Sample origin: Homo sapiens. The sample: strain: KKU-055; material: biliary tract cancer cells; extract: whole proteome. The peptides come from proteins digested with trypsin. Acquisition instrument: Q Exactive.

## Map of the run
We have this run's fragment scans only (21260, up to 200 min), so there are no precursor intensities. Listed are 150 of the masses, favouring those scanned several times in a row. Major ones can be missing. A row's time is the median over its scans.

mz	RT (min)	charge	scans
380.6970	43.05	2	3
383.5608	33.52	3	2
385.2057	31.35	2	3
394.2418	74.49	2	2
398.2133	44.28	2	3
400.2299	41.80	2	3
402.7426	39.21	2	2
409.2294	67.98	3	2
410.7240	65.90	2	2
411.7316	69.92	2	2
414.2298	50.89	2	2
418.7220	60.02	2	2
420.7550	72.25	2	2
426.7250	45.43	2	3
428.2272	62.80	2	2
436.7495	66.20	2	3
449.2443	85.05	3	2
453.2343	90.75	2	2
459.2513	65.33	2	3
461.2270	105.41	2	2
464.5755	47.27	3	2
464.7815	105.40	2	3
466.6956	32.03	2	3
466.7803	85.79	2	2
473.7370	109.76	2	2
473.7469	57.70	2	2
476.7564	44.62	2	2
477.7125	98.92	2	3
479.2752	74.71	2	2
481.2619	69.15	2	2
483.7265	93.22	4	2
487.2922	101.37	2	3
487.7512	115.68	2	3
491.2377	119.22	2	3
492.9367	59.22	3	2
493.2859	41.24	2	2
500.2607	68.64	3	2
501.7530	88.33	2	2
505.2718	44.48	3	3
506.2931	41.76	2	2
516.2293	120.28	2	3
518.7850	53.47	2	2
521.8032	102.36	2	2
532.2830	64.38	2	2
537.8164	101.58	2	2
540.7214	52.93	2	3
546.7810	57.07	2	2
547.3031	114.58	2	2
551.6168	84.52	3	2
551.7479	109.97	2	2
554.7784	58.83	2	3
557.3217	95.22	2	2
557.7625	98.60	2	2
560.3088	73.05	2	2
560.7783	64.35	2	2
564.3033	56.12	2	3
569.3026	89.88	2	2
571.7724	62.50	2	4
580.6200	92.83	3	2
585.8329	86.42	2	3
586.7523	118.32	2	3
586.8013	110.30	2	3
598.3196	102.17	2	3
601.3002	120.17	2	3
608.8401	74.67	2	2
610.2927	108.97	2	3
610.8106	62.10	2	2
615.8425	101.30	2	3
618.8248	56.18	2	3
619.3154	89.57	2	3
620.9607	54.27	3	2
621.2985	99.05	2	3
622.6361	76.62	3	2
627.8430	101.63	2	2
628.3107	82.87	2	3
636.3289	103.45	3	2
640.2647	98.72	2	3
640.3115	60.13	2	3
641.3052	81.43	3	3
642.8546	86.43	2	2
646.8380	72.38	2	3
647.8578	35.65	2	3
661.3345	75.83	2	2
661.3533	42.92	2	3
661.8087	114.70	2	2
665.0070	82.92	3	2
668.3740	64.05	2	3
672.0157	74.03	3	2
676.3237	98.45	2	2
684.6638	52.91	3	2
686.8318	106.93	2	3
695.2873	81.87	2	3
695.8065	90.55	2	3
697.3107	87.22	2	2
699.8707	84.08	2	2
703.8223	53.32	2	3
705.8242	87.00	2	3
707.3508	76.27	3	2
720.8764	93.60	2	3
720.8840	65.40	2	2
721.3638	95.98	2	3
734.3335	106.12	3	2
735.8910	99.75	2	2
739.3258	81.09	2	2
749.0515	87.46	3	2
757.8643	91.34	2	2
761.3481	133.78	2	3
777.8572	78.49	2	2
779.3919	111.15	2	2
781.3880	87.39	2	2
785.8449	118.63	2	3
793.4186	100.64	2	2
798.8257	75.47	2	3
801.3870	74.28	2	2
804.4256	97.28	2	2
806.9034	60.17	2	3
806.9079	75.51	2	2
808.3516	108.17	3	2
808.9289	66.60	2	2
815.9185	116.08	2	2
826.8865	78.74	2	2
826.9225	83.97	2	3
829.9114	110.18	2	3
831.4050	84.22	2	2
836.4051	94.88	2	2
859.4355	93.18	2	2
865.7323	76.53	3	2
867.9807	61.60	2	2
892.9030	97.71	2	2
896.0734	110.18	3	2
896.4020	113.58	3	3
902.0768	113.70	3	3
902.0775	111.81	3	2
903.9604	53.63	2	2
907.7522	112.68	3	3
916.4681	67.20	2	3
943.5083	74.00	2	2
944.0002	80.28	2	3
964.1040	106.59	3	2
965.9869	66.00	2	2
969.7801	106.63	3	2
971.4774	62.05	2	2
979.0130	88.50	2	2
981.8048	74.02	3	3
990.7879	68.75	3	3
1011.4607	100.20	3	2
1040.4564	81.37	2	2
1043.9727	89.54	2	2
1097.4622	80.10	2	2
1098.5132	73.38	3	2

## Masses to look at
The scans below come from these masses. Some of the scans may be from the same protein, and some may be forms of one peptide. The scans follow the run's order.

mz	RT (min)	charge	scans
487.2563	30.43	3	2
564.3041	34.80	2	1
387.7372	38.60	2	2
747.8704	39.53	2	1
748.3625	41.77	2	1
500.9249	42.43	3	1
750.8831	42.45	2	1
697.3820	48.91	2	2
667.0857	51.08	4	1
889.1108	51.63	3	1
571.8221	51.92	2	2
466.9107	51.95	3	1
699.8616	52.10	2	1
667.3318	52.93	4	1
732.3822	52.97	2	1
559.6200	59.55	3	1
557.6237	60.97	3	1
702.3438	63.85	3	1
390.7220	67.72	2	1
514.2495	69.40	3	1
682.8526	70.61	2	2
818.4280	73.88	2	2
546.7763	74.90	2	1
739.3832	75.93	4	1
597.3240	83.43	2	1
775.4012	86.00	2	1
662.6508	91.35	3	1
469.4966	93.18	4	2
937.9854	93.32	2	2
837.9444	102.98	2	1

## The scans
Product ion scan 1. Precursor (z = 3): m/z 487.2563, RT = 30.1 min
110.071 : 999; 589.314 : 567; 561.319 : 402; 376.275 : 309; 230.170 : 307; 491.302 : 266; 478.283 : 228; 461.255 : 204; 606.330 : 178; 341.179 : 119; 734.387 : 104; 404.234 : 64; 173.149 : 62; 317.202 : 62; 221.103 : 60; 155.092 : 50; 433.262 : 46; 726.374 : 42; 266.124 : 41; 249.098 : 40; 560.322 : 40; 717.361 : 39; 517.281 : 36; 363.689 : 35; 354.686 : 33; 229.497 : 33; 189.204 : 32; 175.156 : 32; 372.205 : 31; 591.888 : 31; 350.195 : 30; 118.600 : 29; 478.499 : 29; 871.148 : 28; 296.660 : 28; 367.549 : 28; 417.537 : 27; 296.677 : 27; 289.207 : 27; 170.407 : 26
Rank 1: unidentified

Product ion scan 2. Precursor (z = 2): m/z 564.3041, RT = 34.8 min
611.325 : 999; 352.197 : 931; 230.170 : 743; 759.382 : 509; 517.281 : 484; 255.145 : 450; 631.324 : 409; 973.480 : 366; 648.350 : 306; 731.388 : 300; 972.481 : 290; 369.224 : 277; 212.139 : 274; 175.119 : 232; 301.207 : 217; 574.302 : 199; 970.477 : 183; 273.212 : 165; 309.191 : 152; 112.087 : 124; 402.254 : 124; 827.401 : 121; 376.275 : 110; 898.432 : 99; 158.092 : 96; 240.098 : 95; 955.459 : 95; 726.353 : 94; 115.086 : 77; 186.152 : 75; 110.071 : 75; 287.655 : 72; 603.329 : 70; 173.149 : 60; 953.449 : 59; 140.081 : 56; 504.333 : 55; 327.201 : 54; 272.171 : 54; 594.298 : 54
Rank 1: [TMT6plex]-ATDGGQPPR [99%]
Peak identities:
ion	m/z
immonium R-NH3	112.087
y1-NH3	158.092
y1	175.119
whole tag	230.170
y2-NH3	255.145
y2	272.171
a1	273.212
b1	301.207
y3-NH3	352.197
y3	369.224
b2	402.254
b3	517.281
b4	574.302
y6-NH3	594.298
a5	603.329
y6	611.325
b5	631.324
y7	726.353
a6	731.388
b6	759.382
y8	827.401

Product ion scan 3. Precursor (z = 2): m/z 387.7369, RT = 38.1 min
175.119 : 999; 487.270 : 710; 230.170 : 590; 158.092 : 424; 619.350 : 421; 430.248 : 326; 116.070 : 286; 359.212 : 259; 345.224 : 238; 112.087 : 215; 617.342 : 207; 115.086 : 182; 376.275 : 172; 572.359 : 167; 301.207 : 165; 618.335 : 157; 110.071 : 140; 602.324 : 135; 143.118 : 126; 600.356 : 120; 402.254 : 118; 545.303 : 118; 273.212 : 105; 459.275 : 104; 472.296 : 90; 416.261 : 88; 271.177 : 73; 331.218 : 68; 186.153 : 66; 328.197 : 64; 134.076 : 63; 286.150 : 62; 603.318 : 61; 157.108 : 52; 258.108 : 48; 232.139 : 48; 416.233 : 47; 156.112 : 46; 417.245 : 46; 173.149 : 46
Rank 1: unidentified

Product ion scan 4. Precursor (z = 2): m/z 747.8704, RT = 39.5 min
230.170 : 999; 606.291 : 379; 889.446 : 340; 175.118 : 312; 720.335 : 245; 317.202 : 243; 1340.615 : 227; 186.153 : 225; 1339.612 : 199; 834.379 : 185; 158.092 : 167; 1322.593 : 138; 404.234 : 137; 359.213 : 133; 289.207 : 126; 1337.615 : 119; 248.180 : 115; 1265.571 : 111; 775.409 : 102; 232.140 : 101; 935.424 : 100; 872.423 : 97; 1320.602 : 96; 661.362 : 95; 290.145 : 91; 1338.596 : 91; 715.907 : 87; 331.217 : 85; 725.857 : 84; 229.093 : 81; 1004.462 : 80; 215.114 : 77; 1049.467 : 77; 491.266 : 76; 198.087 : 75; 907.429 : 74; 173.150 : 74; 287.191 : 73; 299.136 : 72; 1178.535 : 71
Rank 1: [TMT6plex]-SSSDNNTNTLGR [99%]
Peak identities:
ion	m/z
y1-NH3	158.092
y1	175.118
y2-NH3	215.114
int(NN)	229.093
whole tag	230.170
y2	232.140
a1	289.207
b1	317.202
b2	404.234
b3	491.266
b4	606.291
y6	661.362
b5	720.335
y7	775.409
b6	834.379
y8-NH3	872.423
y8	889.446
a7	907.429
b7	935.424
b8	1049.467
y11	1178.535

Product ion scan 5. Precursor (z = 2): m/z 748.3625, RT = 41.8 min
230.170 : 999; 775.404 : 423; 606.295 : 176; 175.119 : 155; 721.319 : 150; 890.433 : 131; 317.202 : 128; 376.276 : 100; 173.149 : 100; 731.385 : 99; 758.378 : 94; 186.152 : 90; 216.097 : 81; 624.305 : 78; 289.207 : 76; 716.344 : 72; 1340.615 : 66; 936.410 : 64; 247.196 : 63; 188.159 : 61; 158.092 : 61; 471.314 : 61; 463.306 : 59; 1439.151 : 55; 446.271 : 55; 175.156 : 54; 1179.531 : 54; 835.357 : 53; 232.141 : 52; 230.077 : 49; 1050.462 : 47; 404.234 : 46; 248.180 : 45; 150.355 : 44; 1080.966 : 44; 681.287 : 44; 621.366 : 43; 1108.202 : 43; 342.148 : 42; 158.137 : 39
Relative to scan 4, this peptide measures about 0.98 Da heavier. The peaks in common include that scan's b1, b2, b4, y1, y2 and y7. Shifted by that mass: that scan's b5 to 721.319, b6 to 835.357, b7 to 936.410, b8 to 1050.462, y8 to 890.433.
Rank 1: [TMT6plex]-SSSDN[Deamidated]NTNTLGR [99%]
Peak identities:
ion	m/z
y1-NH3	158.092
y1	175.119
int(NT)	216.097
int(N[Deamidated]N)	230.077
whole tag	230.170
y2	232.141
a1	289.207
b1	317.202
b2	404.234
y4	446.271
b4	606.295
b5	721.319
y7-NH3	758.378
y7	775.404
b6	835.357
y8	890.433
b7	936.410
b8	1050.462
y11	1179.531

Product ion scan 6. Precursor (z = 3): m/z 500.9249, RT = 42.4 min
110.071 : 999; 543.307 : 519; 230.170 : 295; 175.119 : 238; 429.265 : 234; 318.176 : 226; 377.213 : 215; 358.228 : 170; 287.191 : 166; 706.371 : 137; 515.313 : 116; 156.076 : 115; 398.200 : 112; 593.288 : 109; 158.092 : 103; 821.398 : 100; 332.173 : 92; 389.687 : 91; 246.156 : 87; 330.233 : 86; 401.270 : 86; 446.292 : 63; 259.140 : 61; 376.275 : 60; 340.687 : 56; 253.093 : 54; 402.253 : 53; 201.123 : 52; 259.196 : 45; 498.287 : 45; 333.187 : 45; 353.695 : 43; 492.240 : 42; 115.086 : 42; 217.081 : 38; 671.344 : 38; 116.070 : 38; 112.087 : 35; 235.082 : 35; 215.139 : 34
Rank 1: [TMT6plex]-GAANHDLTDTTR [99%]
Peak identities:
ion	m/z
immonium H	110.071
immonium R-NH3	112.087
y1-NH3	158.092
y1	175.119
int(LT)	215.139
int(TD)	217.081
whole tag	230.170
int(HD)	253.093
y2-NH3	259.140
a1	259.196
b1	287.191
a2	330.233
b5-NH3++	332.173
b5++	340.687
b2	358.228
y3	377.213
b6-NH3++	389.687
b6++	398.200
a3	401.270
b3	429.265
y4	492.240
a4	515.313
b4	543.307
y5	593.288
y6	706.371
y7	821.398

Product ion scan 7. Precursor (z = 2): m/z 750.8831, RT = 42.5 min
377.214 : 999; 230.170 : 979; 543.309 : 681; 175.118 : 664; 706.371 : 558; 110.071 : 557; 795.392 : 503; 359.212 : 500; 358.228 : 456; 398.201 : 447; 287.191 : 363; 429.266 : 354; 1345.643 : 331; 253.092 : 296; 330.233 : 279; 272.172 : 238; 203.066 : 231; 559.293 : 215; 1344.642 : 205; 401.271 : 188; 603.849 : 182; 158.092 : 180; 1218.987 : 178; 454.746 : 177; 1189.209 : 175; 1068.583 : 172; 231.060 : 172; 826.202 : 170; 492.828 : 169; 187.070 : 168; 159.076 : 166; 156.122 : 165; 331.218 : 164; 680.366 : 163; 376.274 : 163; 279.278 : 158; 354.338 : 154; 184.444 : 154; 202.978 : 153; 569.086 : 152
Same neutral mass as scan 6, in a different charge state and at about the same time. Recurring here: that scan's b1, b2, b3, b4, b6++, y1, y3 and y6.
Rank 1: [TMT6plex]-GAANHDLTDTTR [99%]
Peak identities:
ion	m/z
immonium H	110.071
y1-NH3	158.092
y1	175.118
whole tag	230.170
int(HD)	253.092
b1	287.191
a2	330.233
b2	358.228
y3	377.214
b6++	398.201
a3	401.271
b3	429.266
b7++	454.746
b4	543.309
b5	680.366
y6	706.371
b6	795.392

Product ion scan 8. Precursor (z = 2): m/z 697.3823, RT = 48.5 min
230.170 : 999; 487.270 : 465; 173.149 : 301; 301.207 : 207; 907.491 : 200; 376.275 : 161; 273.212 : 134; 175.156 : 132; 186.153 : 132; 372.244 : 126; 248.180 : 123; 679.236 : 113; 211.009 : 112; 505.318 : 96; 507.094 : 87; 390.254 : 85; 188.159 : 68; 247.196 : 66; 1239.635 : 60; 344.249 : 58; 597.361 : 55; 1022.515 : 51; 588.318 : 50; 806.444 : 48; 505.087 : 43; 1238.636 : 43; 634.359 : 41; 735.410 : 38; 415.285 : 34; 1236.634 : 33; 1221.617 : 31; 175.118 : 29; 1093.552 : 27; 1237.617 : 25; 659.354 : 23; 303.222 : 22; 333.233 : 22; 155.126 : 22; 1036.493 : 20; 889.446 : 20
Rank 1: [TMT6plex]-AAN[Deamidated]TATEEK[TMT6plex] [99%]
Peak identities:
ion	m/z
whole tag	230.170
a1	273.212
b1	301.207
a2	344.249
b2	372.244
y1	376.275
b3	487.270
y2	505.318
b4	588.318
y3	634.359
b5	659.354
y4	735.410
y5	806.444
b7	889.446
y6	907.491
y7	1022.515
y8	1093.552

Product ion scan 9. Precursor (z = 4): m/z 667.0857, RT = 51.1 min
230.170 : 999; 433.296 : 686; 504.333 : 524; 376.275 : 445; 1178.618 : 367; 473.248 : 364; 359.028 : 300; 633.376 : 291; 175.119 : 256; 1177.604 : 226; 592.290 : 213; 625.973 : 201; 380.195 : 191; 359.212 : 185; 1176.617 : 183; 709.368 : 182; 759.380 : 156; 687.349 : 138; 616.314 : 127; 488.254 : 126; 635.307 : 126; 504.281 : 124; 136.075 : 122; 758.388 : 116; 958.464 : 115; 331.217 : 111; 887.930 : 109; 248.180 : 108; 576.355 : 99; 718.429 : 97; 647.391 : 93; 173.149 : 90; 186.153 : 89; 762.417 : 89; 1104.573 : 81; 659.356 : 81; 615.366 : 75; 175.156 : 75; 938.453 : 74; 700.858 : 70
Rank 1: [TMT6plex]-EREDGK[TMT6plex]EDEGGNEEEAGK[TMT6plex] [99%]
Peak identities:
ion	m/z
whole tag	230.170
a1	331.217
b1	359.212
y1	376.275
b4++	380.195
y2	433.296
b8+++	473.248
y3	504.333
b12+++	592.290
y4-H2O	615.366
y4	633.376
b13+++	635.307
int(EDGK[TMT6plex])	659.356
b8-NH3++	700.858
b8++	709.368
b4	759.380
y5	762.417
b12++	887.930
Probably mixed in: [TMT6plex]-EEQAAAEK[TMT6plex], 2+, precursor 667.37. Ions: b2 488.254, y3 576.355, b3 616.314, y4 647.391, b4 687.349, y5 718.429, b5 758.388, b7 958.464

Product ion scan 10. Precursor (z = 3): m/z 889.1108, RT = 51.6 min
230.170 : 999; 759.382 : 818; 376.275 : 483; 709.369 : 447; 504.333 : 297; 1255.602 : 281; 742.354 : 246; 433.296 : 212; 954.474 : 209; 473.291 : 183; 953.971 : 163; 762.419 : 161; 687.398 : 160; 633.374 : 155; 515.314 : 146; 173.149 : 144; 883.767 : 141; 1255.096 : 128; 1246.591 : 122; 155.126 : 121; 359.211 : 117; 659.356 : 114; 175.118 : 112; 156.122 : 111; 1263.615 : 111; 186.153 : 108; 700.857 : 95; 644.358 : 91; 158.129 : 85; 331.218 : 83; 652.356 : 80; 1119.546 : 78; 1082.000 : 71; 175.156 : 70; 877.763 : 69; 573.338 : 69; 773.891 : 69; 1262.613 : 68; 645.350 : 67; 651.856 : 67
The same neutral mass as scan 9, at another charge. Shared peaks include scan 9's b1, b4, b8++, y1, y2, y3, y4 and y5.
Rank 1: [TMT6plex]-EREDGK[TMT6plex]EDEGGNEEEAGK[TMT6plex] [99%]
Peak identities:
ion	m/z
whole tag	230.170
a1	331.218
b1	359.211
y1	376.275
y2	433.296
y3	504.333
b2	515.314
y4	633.374
b3	644.358
b7++	651.856
b7++ isotope	652.356
int(EDGK[TMT6plex])	659.356
b8-NH3++	700.857
b8++	709.369
b4-NH3	742.354
b4	759.382
y5	762.419
b9++	773.891
y14++	953.971
y14++ isotope	954.474
y9	1119.546

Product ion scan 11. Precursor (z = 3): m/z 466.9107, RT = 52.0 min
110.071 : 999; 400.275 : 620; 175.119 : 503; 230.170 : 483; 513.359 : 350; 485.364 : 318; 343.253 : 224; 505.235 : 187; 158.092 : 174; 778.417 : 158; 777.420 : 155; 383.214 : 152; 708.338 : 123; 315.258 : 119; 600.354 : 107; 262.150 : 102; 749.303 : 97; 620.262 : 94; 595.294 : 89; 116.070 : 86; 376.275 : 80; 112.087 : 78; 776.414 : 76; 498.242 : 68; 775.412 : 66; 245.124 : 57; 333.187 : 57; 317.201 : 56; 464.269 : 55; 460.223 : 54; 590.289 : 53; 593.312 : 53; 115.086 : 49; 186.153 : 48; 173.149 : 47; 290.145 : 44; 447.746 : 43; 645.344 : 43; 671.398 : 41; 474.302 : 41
Rank 1: [TMT6plex]-LGIHEDSQN[Deamidated]R [99%]
Peak identities:
ion	m/z
immonium H	110.071
immonium R-NH3	112.087
y1-NH3	158.092
y1	175.119
whole tag	230.170
y2	290.145
a1	315.258
b1	343.253
b2	400.275
b6++	447.746
a3	485.364
y4	505.235
b3	513.359
y5	620.262
y6	749.303

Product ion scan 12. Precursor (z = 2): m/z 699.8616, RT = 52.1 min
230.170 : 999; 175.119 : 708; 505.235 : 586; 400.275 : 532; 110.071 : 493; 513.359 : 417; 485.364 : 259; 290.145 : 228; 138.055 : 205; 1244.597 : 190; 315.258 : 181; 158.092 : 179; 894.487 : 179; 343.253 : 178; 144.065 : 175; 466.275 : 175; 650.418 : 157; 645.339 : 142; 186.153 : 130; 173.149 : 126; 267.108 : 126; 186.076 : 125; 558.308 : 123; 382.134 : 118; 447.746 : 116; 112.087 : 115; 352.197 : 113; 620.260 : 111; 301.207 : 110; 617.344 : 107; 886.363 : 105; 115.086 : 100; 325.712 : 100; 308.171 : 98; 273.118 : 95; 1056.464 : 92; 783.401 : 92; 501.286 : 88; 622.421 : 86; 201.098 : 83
The same neutral mass as scan 11, in a different charge state and at about the same time. Recurring here: scan 11's b1, b2, b3, b6++, y1, y2, y4 and y5.
Rank 1: [TMT6plex]-LGIHEDSQN[Deamidated]R [99%]
Peak identities:
ion	m/z
immonium H	110.071
immonium R-NH3	112.087
y1-NH3	158.092
y1	175.119
whole tag	230.170
int(HE)	267.108
y2-NH3	273.118
y2	290.145
int(GIH)	308.171
a1	315.258
b1	343.253
int(HED)	382.134
b2	400.275
b6++	447.746
a3	485.364
y4	505.235
b3	513.359
y5	620.260
a4	622.421
b4	650.418
y7	886.363
b6	894.487
y9	1056.464

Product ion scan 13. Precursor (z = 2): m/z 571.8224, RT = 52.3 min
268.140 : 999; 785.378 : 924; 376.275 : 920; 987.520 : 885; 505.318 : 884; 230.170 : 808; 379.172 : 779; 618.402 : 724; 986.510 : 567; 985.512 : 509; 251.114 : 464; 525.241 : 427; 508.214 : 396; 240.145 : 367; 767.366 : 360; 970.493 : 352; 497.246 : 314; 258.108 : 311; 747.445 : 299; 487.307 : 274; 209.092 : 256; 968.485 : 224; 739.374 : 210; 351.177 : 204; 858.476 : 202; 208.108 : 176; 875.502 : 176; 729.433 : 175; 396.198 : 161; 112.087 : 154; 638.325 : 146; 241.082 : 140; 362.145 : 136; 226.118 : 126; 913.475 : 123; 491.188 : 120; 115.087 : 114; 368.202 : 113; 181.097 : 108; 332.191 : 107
Rank 1: [Acetyl]-AAAPREEK[TMT6plex] [30%]; alternatively something else [70%]
Peak identities:
ion	m/z
immonium R-NH3	112.087
whole tag	230.170
y1	376.275
y2-H2O	487.307
y2	505.318
b6	638.325
a7	739.374
b7	767.366

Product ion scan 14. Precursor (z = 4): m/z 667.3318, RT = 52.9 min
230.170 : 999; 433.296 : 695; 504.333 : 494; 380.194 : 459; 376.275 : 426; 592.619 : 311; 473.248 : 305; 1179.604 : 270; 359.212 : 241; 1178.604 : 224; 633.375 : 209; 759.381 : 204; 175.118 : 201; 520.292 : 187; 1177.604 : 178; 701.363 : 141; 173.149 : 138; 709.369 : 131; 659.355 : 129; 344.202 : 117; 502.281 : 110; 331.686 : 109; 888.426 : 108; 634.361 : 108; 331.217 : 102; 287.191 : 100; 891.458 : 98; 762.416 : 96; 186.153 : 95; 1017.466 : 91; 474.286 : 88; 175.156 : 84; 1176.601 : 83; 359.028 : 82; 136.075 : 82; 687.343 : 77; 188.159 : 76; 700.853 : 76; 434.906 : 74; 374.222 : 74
Against scan 9, this peptide measures about 0.98 Da heavier. The peaks in common include that scan's b4++, b8++, b8+++, y1, y2, y3, y4 and y5. Moved by the same mass, divided by the ion's charge: that scan's b12++ to 888.426, b12+++ to 592.619.
Rank 1: [TMT6plex]-EREDGK[TMT6plex]EDEGGN[Deamidated]EEEAGK[TMT6plex] [95%]
Peak identities:
ion	m/z
whole tag	230.170
a1	331.217
b1	359.212
y1	376.275
b4++	380.194
y2	433.296
b7+++	434.906
b8+++	473.248
y3	504.333
b12+++	592.619
y4	633.375
int(EDGK[TMT6plex])	659.355
b8-NH3++	700.853
b8++	709.369
b4	759.381
y5	762.416
b12++	888.426
y6	891.458
b14++	1017.466

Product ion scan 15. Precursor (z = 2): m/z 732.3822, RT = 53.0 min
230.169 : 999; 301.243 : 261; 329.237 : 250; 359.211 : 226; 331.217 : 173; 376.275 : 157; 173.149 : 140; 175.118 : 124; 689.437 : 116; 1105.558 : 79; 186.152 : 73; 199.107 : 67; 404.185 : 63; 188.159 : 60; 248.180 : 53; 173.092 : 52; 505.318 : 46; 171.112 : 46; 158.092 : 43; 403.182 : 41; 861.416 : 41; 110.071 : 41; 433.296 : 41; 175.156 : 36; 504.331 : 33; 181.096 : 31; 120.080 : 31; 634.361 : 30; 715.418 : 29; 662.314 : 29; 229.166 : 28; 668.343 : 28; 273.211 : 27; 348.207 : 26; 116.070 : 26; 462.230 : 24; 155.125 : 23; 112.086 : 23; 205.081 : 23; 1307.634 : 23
Rank 1: [TMT6plex]-EPSASEEEK[TMT6plex] [55%]; alternatively something else [45%]
Peak identities:
ion	m/z
whole tag	230.169
a1	331.217
b1	359.211
y1	376.275
y2	505.318
y3	634.361
y8	1105.558

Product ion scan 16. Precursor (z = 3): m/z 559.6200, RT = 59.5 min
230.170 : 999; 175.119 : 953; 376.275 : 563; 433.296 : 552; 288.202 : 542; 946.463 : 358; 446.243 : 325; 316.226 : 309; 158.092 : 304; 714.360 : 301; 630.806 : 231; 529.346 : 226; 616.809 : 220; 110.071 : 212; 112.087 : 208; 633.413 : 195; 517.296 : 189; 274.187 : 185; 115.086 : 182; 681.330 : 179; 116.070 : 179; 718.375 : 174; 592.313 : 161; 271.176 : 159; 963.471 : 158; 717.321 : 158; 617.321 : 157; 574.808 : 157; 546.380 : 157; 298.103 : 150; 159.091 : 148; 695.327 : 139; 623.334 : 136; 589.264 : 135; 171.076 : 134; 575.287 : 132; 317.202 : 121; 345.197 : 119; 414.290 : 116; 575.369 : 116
Rank 1: [TMT6plex]-SEERPMTAEELR [99%]
Peak identities:
ion	m/z
immonium R-NH3	112.087
y1-NH3	158.092
y1	175.119
whole tag	230.170
y2-NH3	271.176
y2	288.202
b1	317.202
b2	446.243
b3	575.287
y5	617.321
b9++	630.806
b10++	695.327
b4-NH3	714.360
y6	718.375
y8	946.463

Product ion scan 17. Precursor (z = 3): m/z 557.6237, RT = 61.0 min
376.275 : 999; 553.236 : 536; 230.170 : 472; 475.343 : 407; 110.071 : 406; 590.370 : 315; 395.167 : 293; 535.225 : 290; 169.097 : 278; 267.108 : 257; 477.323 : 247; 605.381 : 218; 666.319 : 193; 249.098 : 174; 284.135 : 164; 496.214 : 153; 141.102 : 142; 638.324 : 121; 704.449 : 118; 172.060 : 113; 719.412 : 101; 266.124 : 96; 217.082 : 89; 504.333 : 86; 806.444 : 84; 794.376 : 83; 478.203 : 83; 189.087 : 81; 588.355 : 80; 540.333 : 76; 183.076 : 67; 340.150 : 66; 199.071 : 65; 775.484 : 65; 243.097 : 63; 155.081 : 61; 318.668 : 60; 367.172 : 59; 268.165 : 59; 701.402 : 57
Rank 1: [Acetyl]-SHQTGIQASEDVK[TMT6plex] [99%]
Peak identities:
ion	m/z
immonium H	110.071
int(SE-CO)	189.087
int(SE-H2O)	199.071
int(SE)	217.082
whole tag	230.170
b2-H2O	249.098
int(HQ)	266.124
b2	267.108
a3	367.172
y1	376.275
b3	395.167
y2	475.343
b4-H2O	478.203
b4	496.214
b5-H2O	535.225
b5	553.236
y3	590.370
a6	638.324
b6	666.319
y4-H2O	701.402
y4	719.412
b7	794.376
y5	806.444

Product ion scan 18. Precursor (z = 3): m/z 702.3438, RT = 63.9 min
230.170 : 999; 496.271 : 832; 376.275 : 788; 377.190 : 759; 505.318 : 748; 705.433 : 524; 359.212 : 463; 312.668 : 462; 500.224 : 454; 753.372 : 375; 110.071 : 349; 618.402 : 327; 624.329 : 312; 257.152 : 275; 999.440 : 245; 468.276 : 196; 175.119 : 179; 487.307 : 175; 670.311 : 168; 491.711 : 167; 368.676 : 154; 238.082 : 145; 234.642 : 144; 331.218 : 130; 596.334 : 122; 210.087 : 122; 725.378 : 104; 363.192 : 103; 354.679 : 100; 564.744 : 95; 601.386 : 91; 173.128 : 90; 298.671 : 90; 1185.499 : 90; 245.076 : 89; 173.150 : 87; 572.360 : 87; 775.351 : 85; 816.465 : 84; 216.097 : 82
Rank 1: [TMT6plex]-EHQEMDEGSQSLEK[TMT6plex] [99%]
Peak identities:
ion	m/z
immonium H	110.071
int(SQ)	216.097
whole tag	230.170
int(DE)	245.076
b3++	312.668
a1	331.218
b1	359.212
b4-NH3++	368.676
y1	376.275
b4++	377.190
a2	468.276
y2-H2O	487.307
b6-NH3++	491.711
b2	496.271
b6++	500.224
y2	505.318
b7++	564.744
a3	596.334
y3	618.402
b3	624.329
y4	705.433
a4	725.378
b4	753.372
y5-NH3	816.465
b6	999.440
b8	1185.499

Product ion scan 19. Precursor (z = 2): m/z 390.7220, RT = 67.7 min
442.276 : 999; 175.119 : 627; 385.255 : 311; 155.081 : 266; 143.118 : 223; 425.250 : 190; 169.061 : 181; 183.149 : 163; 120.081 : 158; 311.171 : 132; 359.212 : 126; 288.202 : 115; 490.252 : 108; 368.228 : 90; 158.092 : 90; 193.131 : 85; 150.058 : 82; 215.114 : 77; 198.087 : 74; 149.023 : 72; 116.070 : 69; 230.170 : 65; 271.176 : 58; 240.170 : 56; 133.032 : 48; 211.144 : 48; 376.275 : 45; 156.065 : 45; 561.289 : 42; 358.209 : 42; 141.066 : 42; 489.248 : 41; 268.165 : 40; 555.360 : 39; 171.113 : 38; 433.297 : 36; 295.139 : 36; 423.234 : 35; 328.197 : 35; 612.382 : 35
Rank 1: [Acetyl]-AGAPGPLR [50%]; alternatively something else [50%]
Peak identities:
ion	m/z
int(PG)	155.081
y1-NH3	158.092
y1	175.119
int(PL-CO)	183.149
int(PL)	211.144
int(GPL)	268.165
y2-NH3	271.176
y2	288.202
y3-NH3	368.228
y3	385.255
y4-NH3	425.250
y4	442.276

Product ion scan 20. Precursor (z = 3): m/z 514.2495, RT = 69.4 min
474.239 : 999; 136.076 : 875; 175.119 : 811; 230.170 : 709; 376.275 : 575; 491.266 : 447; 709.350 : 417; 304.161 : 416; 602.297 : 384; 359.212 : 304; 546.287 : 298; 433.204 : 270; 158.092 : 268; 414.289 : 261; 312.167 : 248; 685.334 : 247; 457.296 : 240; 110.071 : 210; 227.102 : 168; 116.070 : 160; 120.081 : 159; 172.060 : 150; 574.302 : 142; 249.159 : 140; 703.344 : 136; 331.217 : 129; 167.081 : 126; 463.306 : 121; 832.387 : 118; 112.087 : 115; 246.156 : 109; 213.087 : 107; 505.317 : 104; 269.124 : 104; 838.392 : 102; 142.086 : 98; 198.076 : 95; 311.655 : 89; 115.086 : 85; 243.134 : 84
Rank 1: [TMT6plex]-EDQTEYLEER [99%]
Peak identities:
ion	m/z
immonium R-NH3	112.087
immonium Y	136.076
y1-NH3	158.092
y1	175.119
whole tag	230.170
int(LE)	243.134
y2	304.161
a1	331.217
b1	359.212
y3	433.204
b2	474.239
y4	546.287
a3	574.302
b3	602.297
b4-H2O	685.334
b4	703.344
y5	709.350
b5	832.387
y6	838.392

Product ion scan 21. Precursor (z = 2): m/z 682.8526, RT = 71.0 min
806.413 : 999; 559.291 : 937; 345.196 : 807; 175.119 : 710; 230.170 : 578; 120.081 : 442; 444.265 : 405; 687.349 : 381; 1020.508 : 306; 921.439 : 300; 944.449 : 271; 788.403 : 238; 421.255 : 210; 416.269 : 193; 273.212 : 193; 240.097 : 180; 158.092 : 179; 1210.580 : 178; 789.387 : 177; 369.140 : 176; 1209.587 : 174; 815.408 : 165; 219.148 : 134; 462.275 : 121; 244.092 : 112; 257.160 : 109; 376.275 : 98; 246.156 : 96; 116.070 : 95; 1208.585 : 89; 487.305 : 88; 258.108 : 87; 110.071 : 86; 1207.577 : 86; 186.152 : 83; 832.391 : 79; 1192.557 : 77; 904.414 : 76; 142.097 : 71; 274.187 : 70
Rank 1: [TMT6plex]-DVN[Deamidated]QQEFVR [99%]
Peak identities:
ion	m/z
immonium F	120.081
y1-NH3	158.092
y1	175.119
whole tag	230.170
int(QE-H2O)	240.097
int(N[Deamidated]Q)	244.092
y2-NH3	257.160
int(QE)	258.108
y2	274.187
b1	345.196
a2	416.269
y3	421.255
b2	444.265
b3	559.291
b4	687.349
y6-H2O	788.403
y6-NH3	789.387
y6	806.413
b5	815.408
y7-NH3	904.414
y7	921.439
b6	944.449
y8	1020.508

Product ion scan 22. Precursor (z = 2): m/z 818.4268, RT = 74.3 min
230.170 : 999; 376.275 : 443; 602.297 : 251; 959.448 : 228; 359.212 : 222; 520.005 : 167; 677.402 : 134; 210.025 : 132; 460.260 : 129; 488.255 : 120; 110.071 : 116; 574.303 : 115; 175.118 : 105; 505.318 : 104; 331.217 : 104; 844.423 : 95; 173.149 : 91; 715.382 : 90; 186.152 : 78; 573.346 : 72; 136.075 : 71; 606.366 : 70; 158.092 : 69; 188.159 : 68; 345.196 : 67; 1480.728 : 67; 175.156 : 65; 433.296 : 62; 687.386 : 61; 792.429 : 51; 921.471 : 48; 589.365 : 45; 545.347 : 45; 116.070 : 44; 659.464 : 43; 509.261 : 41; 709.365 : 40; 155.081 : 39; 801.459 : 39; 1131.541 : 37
Rank 1: [TMT6plex]-EENIEDATEK[TMT6plex] [99%]
Peak identities:
ion	m/z
whole tag	230.170
a1	331.217
b1	359.212
y1	376.275
a2	460.260
b2	488.255
y2	505.318
a3	574.303
b3	602.297
y3	606.366
y4	677.402
a4	687.386
b4	715.382
y5	792.429
b5	844.423
y6	921.471
b6	959.448
b8	1131.541

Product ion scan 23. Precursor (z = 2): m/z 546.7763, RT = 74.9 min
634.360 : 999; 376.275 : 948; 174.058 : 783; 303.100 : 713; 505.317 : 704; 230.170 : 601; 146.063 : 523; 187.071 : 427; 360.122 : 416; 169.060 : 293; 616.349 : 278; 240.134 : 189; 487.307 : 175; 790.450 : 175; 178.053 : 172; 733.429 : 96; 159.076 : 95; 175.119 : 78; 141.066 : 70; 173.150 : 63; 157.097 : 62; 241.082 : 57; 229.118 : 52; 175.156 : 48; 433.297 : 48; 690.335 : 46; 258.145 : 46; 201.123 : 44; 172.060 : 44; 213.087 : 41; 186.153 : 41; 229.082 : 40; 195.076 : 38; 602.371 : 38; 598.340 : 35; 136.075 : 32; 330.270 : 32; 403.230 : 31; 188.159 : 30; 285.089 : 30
Rank 1: [Acetyl]-MEGVEEK[TMT6plex] [99%]
Peak identities:
ion	m/z
a1	146.063
int(GV)	157.097
int(EG-CO)	159.076
int(EG-H2O)	169.060
b1	174.058
int(EG)	187.071
int(VE-CO)	201.123
int(VE)	229.118
whole tag	230.170
b2-H2O	285.089
b2	303.100
b3	360.122
y1	376.275
y2-H2O	487.307
y2	505.317
y3-H2O	616.349
y3	634.360
y4	733.429
y5	790.450

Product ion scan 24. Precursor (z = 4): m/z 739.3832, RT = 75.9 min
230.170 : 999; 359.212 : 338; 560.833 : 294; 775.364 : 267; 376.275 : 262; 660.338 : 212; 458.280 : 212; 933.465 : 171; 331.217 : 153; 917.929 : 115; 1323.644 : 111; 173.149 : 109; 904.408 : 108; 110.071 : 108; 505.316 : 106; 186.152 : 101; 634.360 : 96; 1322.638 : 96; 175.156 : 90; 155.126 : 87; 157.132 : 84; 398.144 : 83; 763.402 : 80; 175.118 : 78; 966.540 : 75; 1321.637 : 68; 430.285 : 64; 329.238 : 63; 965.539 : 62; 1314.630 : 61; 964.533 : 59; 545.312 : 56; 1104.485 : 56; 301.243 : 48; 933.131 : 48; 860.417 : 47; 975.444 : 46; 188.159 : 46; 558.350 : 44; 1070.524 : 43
Rank 1: [TMT6plex]-EVSDDEAEEK[TMT6plex]EDK[TMT6plex]EEEK[TMT6plex] [99%]
Peak identities:
ion	m/z
whole tag	230.170
a1	331.217
b1	359.212
y1	376.275
a2	430.285
b2	458.280
y2	505.316
b3	545.312
y5++	560.833
y3	634.360
b4	660.338
y4	763.402
b5	775.364
b11++	860.417
b6	904.408
b12++	917.929
b7	975.444
b8	1104.485

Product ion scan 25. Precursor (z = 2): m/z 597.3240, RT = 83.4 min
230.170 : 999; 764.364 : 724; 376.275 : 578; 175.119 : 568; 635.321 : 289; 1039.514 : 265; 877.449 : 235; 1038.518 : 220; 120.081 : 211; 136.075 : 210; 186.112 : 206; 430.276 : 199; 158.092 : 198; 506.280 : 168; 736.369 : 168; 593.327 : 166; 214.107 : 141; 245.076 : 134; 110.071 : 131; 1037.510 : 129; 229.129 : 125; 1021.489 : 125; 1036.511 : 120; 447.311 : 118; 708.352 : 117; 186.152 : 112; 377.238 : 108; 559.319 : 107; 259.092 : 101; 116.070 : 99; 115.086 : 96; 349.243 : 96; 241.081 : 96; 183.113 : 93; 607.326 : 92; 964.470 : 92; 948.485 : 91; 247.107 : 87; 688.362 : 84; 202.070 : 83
Rank 1: [TMT6plex]-FEEELAAR [99%]
Peak identities:
ion	m/z
immonium F	120.081
y1-NH3	158.092
y1	175.119
y2-NH3	229.129
whole tag	230.170
int(EE-H2O)	241.081
int(EE)	259.092
a1	349.243
b1	377.238
y4	430.276
b2	506.280
y5	559.319
a3	607.326
b3	635.321
y6	688.362
a4	736.369
b4	764.364
b5	877.449
b6	948.485

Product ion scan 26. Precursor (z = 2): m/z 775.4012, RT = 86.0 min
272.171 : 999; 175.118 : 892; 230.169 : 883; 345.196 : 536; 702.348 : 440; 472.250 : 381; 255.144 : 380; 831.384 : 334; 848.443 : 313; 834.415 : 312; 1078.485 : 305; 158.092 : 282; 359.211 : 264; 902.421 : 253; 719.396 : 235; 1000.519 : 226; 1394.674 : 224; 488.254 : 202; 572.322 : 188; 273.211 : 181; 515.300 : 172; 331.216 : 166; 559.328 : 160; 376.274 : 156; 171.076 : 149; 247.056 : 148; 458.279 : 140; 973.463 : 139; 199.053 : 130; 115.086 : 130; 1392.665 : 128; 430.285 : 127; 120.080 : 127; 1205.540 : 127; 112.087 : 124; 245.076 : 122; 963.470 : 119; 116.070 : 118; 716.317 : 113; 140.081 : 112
Rank 1: [TMT6plex]-EEVDEAASTLTR [99%]
Peak identities:
ion	m/z
immonium R-NH3	112.087
y1-NH3	158.092
y1	175.118
whole tag	230.169
a1	331.216
b1	359.211
b2	488.254
a3	559.328
b4	702.348
y7	719.396
b5	831.384
y8	848.443
b6	902.421
y9	963.470
b7	973.463

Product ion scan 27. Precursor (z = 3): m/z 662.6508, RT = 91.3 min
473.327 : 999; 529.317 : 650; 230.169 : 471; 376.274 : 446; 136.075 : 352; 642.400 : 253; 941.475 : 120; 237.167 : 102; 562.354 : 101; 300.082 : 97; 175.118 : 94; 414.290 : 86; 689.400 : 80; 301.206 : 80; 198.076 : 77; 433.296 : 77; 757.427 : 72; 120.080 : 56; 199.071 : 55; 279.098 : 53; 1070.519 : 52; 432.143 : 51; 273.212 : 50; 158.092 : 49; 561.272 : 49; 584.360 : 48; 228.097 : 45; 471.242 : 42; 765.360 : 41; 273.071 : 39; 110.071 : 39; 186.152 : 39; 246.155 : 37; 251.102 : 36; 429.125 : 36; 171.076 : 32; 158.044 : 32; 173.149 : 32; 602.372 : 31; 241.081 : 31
Rank 1: [TMT6plex]-ALDIDS[Phospho]DEESEPK[TMT6plex] [99%]
Peak identities:
ion	m/z
whole tag	230.169
y2++	237.167
a1	273.212
b1	301.206
y1	376.274
b2	414.290
y2	473.327
b3	529.317
y3-H2O	584.360
y3	602.372
b4	642.400
y4	689.400
b5	757.427
b7-H3PO4	941.475
b8-H3PO4	1070.519

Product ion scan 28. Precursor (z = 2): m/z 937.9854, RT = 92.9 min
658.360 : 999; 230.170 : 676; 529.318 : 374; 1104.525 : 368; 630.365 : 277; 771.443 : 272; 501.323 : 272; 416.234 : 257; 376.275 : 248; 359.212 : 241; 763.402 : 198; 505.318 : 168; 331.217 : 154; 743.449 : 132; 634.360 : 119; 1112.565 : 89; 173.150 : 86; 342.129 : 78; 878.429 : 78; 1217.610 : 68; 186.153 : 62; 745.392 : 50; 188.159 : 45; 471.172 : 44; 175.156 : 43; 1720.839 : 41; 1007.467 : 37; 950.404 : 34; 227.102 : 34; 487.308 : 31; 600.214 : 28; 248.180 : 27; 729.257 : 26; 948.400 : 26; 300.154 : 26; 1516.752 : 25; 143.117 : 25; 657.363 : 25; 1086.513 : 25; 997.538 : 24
Rank 1: [TMT6plex]-EGLELPEDEEEK[TMT6plex] [99%]
Peak identities:
ion	m/z
int(PE)	227.102
whole tag	230.170
int(GLE)	300.154
a1	331.217
int(PED)	342.129
b1	359.212
y1	376.275
b2	416.234
int(PEDE)	471.172
y2-H2O	487.308
a3	501.323
y2	505.318
b3	529.318
int(PEDEE)	600.214
a4	630.365
y3	634.360
b4	658.360
int(PEDEEE)	729.257
a5	743.449
y4-H2O	745.392
y4	763.402
b5	771.443
y5	878.429
b7	997.538
y6	1007.467
y7-H2O	1086.513
y7	1104.525
b8	1112.565
y8	1217.610
y11	1516.752

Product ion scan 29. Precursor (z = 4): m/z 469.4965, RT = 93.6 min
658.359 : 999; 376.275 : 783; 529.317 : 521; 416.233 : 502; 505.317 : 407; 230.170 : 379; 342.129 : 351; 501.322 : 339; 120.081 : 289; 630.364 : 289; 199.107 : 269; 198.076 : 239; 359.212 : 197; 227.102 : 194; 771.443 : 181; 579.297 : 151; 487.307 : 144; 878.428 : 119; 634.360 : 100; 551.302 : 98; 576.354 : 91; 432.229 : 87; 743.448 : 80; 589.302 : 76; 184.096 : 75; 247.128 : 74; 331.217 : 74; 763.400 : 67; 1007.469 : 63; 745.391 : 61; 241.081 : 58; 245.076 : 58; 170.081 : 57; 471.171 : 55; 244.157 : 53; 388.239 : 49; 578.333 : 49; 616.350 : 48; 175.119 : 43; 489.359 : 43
Same neutral mass as scan 28, at another charge. Recurring here: that scan's b4, b5, y1, y2, y3, y4, y5 and y6.
Rank 1: [TMT6plex]-EGLELPEDEEEK[TMT6plex] [99%]
Peak identities:
ion	m/z
int(PE-CO)	199.107
int(PE)	227.102
whole tag	230.170
y2-H2O++	244.157
int(ED)	245.076
a1	331.217
int(PED)	342.129
b1	359.212
y1	376.275
a2	388.239
b2	416.233
int(PEDE)	471.171
y2-H2O	487.307
a3	501.322
y2	505.317
b3	529.317
y3-H2O	616.350
a4	630.364
y3	634.360
b4	658.359
a5	743.448
y4-H2O	745.391
y4	763.400
b5	771.443
y5	878.428
y6	1007.469

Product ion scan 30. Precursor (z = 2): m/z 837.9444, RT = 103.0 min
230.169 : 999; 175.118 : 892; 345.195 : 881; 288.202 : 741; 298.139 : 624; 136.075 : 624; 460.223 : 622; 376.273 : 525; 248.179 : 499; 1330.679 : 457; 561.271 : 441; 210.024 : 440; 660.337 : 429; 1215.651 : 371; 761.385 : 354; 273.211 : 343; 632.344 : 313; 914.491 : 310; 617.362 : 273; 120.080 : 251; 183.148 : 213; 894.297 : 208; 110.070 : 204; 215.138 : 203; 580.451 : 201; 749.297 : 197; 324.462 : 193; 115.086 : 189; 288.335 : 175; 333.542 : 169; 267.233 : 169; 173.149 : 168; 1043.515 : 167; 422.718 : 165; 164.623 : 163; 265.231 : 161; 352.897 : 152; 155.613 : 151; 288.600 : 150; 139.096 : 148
Rank 1: [TMT6plex]-N[Deamidated]DTVTPAELSELR [99%]
Peak identities:
ion	m/z
y1	175.118
whole tag	230.169
y2	288.202
int(PAE)	298.139
b1	345.195
b2	460.223
b3	561.271
y5	617.362
a4	632.344
b4	660.337
b5	761.385
y8	914.491
y11	1215.651
y12	1330.679

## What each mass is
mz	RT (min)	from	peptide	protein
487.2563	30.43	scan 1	no label	-
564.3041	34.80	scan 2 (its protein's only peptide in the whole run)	[TMT6plex]-ATDGGQPPR	PCDH9 (rests on one peptide)
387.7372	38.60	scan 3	no label	-
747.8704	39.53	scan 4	[TMT6plex]-SSSDNNTNTLGR	HECTD1
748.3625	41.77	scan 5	[TMT6plex]-SSSDN[Deamidated]NTNTLGR	HECTD1
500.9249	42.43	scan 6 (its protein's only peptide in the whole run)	[TMT6plex]-GAANHDLTDTTR	LRCH3 (rests on one peptide)
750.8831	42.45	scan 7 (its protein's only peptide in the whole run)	[TMT6plex]-GAANHDLTDTTR	LRCH3 (rests on one peptide)
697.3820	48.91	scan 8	[TMT6plex]-AAN[Deamidated]TATEEK[TMT6plex]	AHCTF1
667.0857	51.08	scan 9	[TMT6plex]-EREDGK[TMT6plex]EDEGGNEEEAGK[TMT6plex]	HMGN5
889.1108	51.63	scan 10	[TMT6plex]-EREDGK[TMT6plex]EDEGGNEEEAGK[TMT6plex]	HMGN5
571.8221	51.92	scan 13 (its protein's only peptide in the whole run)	[Acetyl]-AAAPREEK[TMT6plex] (only a guess)	DENND1B, if the peptide is right (rests on one peptide)
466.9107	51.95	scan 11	[TMT6plex]-LGIHEDSQN[Deamidated]R	HSP90AA1
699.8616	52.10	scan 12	[TMT6plex]-LGIHEDSQN[Deamidated]R	HSP90AA1
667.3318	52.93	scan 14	[TMT6plex]-EREDGK[TMT6plex]EDEGGN[Deamidated]EEEAGK[TMT6plex]	HMGN5
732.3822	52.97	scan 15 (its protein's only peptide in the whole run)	[TMT6plex]-EPSASEEEK[TMT6plex] (uncertain)	RAD54B, if the peptide is right (rests on one peptide)
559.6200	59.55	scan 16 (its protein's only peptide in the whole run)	[TMT6plex]-SEERPMTAEELR	SPTY2D1 (rests on one peptide)
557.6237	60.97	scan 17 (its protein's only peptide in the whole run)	[Acetyl]-SHQTGIQASEDVK[TMT6plex]	TWF1 (rests on one peptide)
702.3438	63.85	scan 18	[TMT6plex]-EHQEMDEGSQSLEK[TMT6plex]	AHCTF1
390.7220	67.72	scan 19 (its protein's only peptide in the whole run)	[Acetyl]-AGAPGPLR (only a guess)	GLP1R, if the peptide is right (rests on one peptide)
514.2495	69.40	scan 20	[TMT6plex]-EDQTEYLEER	HSP90AA1 (or a close relative)
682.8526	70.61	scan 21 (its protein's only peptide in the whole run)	[TMT6plex]-DVN[Deamidated]QQEFVR	RPS19 (rests on one peptide)
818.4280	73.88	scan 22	[TMT6plex]-EENIEDATEK[TMT6plex]	HMGN5
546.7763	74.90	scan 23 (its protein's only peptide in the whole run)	[Acetyl]-MEGVEEK[TMT6plex]	RPL7 (rests on one peptide)
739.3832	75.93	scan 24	[TMT6plex]-EVSDDEAEEK[TMT6plex]EDK[TMT6plex]EEEK[TMT6plex]	HSP90AA1
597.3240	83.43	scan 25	[TMT6plex]-FEEELAAR	NUCB1
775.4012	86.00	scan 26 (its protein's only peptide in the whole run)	[TMT6plex]-EEVDEAASTLTR	FBXO4 (rests on one peptide)
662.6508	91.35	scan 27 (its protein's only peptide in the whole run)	[TMT6plex]-ALDIDS[Phospho]DEESEPK[TMT6plex]	ARHGEF26 (rests on one peptide)
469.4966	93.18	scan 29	[TMT6plex]-EGLELPEDEEEK[TMT6plex]	HSP90AA1 (or a close relative)
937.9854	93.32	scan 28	[TMT6plex]-EGLELPEDEEEK[TMT6plex]	HSP90AA1 (or a close relative)
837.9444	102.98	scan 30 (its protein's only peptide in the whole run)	[TMT6plex]-N[Deamidated]DTVTPAELSELR	PI4KA (rests on one peptide)

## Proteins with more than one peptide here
- Scans 8 and 18: 2 peptides of Protein ELYS (AHCTF1, Q8WYP5). These scans cover residues 1287-1300 and 1617-1625 of its 2266 residues.
- Scans 9, 10, 14 and 22: 2 peptides of High mobility group nucleosome-binding domain-containing protein 5 (HMGN5, P82970). These scans cover residues 102-111 and 234-251 of its 282 residues.
- Scans 11, 12, 20, 24, 28 and 29: 4 peptides of Heat shock protein HSP 90-alpha (HSP90AA1, P07900). These scans cover residues 192-201, 229-245, 447-456 and 547-558 of its 732 residues. 2 of the peptides could also come from a close relative.